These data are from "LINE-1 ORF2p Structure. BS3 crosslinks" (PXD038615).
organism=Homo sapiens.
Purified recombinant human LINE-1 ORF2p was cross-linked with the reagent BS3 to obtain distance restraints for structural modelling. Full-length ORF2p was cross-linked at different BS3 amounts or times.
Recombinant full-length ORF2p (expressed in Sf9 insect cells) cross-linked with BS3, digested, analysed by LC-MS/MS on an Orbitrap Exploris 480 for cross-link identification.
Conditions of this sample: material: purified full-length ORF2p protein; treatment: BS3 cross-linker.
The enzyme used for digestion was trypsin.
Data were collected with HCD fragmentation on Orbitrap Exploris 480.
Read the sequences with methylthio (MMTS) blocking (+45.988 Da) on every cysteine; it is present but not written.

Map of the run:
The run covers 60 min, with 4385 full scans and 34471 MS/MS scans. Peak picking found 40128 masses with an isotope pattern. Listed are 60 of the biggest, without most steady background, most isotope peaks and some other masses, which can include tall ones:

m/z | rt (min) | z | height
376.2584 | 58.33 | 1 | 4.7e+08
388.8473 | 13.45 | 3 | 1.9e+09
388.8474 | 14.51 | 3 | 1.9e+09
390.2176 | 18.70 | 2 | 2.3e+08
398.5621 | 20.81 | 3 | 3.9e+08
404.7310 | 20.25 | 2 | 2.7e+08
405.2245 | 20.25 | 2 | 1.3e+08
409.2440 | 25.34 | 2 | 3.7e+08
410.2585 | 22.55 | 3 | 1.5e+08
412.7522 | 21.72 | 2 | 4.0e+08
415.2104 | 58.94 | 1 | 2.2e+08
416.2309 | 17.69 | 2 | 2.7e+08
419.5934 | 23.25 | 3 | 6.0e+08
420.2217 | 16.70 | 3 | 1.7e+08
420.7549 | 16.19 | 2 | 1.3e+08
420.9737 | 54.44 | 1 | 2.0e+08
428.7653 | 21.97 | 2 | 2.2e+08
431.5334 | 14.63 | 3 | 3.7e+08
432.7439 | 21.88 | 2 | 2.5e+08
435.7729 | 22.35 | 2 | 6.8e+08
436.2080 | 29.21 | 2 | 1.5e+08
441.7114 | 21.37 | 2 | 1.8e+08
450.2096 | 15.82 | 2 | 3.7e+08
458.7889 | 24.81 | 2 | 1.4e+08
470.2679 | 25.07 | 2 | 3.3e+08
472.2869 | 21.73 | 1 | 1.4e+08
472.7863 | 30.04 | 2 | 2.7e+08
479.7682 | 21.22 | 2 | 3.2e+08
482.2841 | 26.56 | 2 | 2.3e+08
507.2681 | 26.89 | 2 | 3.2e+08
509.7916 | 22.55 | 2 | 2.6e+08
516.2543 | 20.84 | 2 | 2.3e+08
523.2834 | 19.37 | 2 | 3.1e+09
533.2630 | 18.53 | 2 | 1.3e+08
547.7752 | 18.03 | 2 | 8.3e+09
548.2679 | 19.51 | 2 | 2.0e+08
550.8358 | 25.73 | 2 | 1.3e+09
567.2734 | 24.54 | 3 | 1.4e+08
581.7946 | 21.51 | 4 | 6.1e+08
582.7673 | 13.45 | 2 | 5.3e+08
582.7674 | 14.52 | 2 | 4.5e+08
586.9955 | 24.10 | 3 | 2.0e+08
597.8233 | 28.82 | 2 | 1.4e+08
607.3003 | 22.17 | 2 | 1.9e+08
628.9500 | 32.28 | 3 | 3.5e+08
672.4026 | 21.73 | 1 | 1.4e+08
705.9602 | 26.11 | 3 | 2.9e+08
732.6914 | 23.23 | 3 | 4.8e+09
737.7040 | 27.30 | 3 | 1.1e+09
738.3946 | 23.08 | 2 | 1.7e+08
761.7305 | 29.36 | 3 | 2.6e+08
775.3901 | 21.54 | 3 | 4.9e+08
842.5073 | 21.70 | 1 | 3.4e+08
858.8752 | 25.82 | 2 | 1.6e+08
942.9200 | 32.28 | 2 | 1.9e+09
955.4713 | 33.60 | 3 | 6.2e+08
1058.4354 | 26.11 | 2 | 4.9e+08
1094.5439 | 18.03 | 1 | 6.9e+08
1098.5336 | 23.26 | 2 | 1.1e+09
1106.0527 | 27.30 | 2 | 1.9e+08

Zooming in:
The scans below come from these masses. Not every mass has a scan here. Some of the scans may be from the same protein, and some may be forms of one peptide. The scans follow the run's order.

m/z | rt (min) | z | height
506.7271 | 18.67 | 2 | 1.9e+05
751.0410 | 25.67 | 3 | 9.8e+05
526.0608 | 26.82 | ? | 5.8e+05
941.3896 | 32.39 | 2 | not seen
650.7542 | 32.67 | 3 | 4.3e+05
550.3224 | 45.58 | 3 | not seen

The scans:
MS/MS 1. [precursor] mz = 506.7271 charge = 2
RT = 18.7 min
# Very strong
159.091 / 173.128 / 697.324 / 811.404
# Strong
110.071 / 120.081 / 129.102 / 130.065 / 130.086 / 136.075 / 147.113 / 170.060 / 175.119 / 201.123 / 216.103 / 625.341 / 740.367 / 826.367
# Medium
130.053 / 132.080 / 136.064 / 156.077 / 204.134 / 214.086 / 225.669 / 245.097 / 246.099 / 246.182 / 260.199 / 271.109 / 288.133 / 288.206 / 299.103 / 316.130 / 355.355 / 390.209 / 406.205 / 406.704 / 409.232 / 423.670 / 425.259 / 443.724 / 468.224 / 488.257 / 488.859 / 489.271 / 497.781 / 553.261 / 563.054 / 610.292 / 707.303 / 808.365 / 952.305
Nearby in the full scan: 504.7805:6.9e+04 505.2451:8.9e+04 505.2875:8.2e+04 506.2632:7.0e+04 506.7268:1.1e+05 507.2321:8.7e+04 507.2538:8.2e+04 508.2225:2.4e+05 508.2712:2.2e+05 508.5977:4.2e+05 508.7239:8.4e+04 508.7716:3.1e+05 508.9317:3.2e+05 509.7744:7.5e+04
Call: WESGYNTR
Certainty: strong, 90%
From: Lysozyme C (LYZ, P61626)
Peak identities: 136.075 (imm(Y)), 159.091 (imm(W)), 175.119 (y1), 288.133 (a2), 316.130 (b2), 390.209 (y3), 610.292 (y5), 697.324 (y6), 826.367 (y7)

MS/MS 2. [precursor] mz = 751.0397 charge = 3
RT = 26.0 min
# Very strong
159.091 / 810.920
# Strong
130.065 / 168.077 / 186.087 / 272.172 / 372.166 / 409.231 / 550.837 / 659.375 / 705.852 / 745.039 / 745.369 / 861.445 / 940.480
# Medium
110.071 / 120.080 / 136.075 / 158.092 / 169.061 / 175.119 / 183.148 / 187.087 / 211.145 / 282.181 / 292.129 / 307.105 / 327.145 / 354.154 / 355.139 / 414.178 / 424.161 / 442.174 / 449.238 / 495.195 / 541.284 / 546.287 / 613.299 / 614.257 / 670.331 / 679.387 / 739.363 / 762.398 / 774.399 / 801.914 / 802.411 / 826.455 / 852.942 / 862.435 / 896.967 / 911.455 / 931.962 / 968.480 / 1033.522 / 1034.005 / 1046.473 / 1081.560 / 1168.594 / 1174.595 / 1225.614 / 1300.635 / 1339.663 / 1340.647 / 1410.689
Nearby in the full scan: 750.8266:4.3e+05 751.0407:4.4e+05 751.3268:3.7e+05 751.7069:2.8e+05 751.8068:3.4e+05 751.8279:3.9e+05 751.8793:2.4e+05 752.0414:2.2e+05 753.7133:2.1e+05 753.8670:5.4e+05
Call: no reliable match

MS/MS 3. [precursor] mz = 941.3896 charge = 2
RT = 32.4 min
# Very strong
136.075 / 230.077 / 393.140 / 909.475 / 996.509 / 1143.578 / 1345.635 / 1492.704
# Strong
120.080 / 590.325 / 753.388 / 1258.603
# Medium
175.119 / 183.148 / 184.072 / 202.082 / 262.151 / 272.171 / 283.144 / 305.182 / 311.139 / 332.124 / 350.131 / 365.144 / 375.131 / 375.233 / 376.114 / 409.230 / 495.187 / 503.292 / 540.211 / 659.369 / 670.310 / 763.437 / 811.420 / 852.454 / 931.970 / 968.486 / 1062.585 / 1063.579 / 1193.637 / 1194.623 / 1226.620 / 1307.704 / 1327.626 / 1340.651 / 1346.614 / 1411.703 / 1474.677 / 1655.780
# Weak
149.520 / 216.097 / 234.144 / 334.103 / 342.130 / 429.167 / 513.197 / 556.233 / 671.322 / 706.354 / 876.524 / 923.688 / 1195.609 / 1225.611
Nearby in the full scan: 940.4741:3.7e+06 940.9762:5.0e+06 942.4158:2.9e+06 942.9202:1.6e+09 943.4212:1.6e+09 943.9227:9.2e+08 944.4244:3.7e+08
Call: unknown

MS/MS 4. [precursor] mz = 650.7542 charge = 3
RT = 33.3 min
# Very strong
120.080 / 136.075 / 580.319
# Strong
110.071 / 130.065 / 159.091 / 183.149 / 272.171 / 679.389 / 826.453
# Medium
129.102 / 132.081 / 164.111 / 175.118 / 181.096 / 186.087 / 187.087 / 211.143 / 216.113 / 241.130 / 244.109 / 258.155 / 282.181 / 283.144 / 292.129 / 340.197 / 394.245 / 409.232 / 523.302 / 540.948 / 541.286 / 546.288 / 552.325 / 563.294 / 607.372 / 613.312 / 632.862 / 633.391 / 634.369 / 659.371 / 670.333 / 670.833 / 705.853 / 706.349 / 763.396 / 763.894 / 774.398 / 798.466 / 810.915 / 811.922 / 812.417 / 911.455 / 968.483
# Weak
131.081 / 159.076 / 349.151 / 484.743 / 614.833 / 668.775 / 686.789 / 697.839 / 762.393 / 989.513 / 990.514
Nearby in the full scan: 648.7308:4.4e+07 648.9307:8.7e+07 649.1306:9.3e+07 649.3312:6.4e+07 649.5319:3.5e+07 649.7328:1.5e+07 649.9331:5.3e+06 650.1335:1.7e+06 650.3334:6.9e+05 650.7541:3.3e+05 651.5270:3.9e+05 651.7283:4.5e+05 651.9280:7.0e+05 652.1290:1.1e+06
Call: not identified

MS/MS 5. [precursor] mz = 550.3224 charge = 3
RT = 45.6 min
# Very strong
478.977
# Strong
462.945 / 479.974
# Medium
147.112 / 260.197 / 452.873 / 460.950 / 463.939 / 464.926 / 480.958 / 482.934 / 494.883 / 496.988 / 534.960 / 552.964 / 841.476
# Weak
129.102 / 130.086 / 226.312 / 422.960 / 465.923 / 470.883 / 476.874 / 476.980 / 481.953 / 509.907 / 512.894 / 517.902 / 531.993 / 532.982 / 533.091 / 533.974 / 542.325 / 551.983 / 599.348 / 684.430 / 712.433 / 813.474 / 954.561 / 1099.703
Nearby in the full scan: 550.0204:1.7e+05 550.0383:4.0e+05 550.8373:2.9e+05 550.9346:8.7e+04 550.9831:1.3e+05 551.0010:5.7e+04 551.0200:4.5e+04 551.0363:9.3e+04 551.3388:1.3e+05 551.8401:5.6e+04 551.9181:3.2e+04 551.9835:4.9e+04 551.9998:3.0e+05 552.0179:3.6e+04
Call: KLEDLLEKSFSLVK
Certainty: strong, 90%
From: Negative elongation factor B (NELFB, Q8WX92)
Peak identities: 129.102 (y1-18), 130.086 (y1-17), 147.112 (y1), 599.348 (b5), 684.430 (a6), 712.433 (b6), 813.474 (a7), 841.476 (b7)

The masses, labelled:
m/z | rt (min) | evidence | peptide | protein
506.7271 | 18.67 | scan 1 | WESGYNTR | LYZ
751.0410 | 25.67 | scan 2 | unknown | -
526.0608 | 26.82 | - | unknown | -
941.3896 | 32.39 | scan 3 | unknown | -
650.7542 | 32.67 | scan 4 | unknown | -
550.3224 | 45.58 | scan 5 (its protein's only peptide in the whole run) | KLEDLLEKSFSLVK | NELFB (rests on one peptide)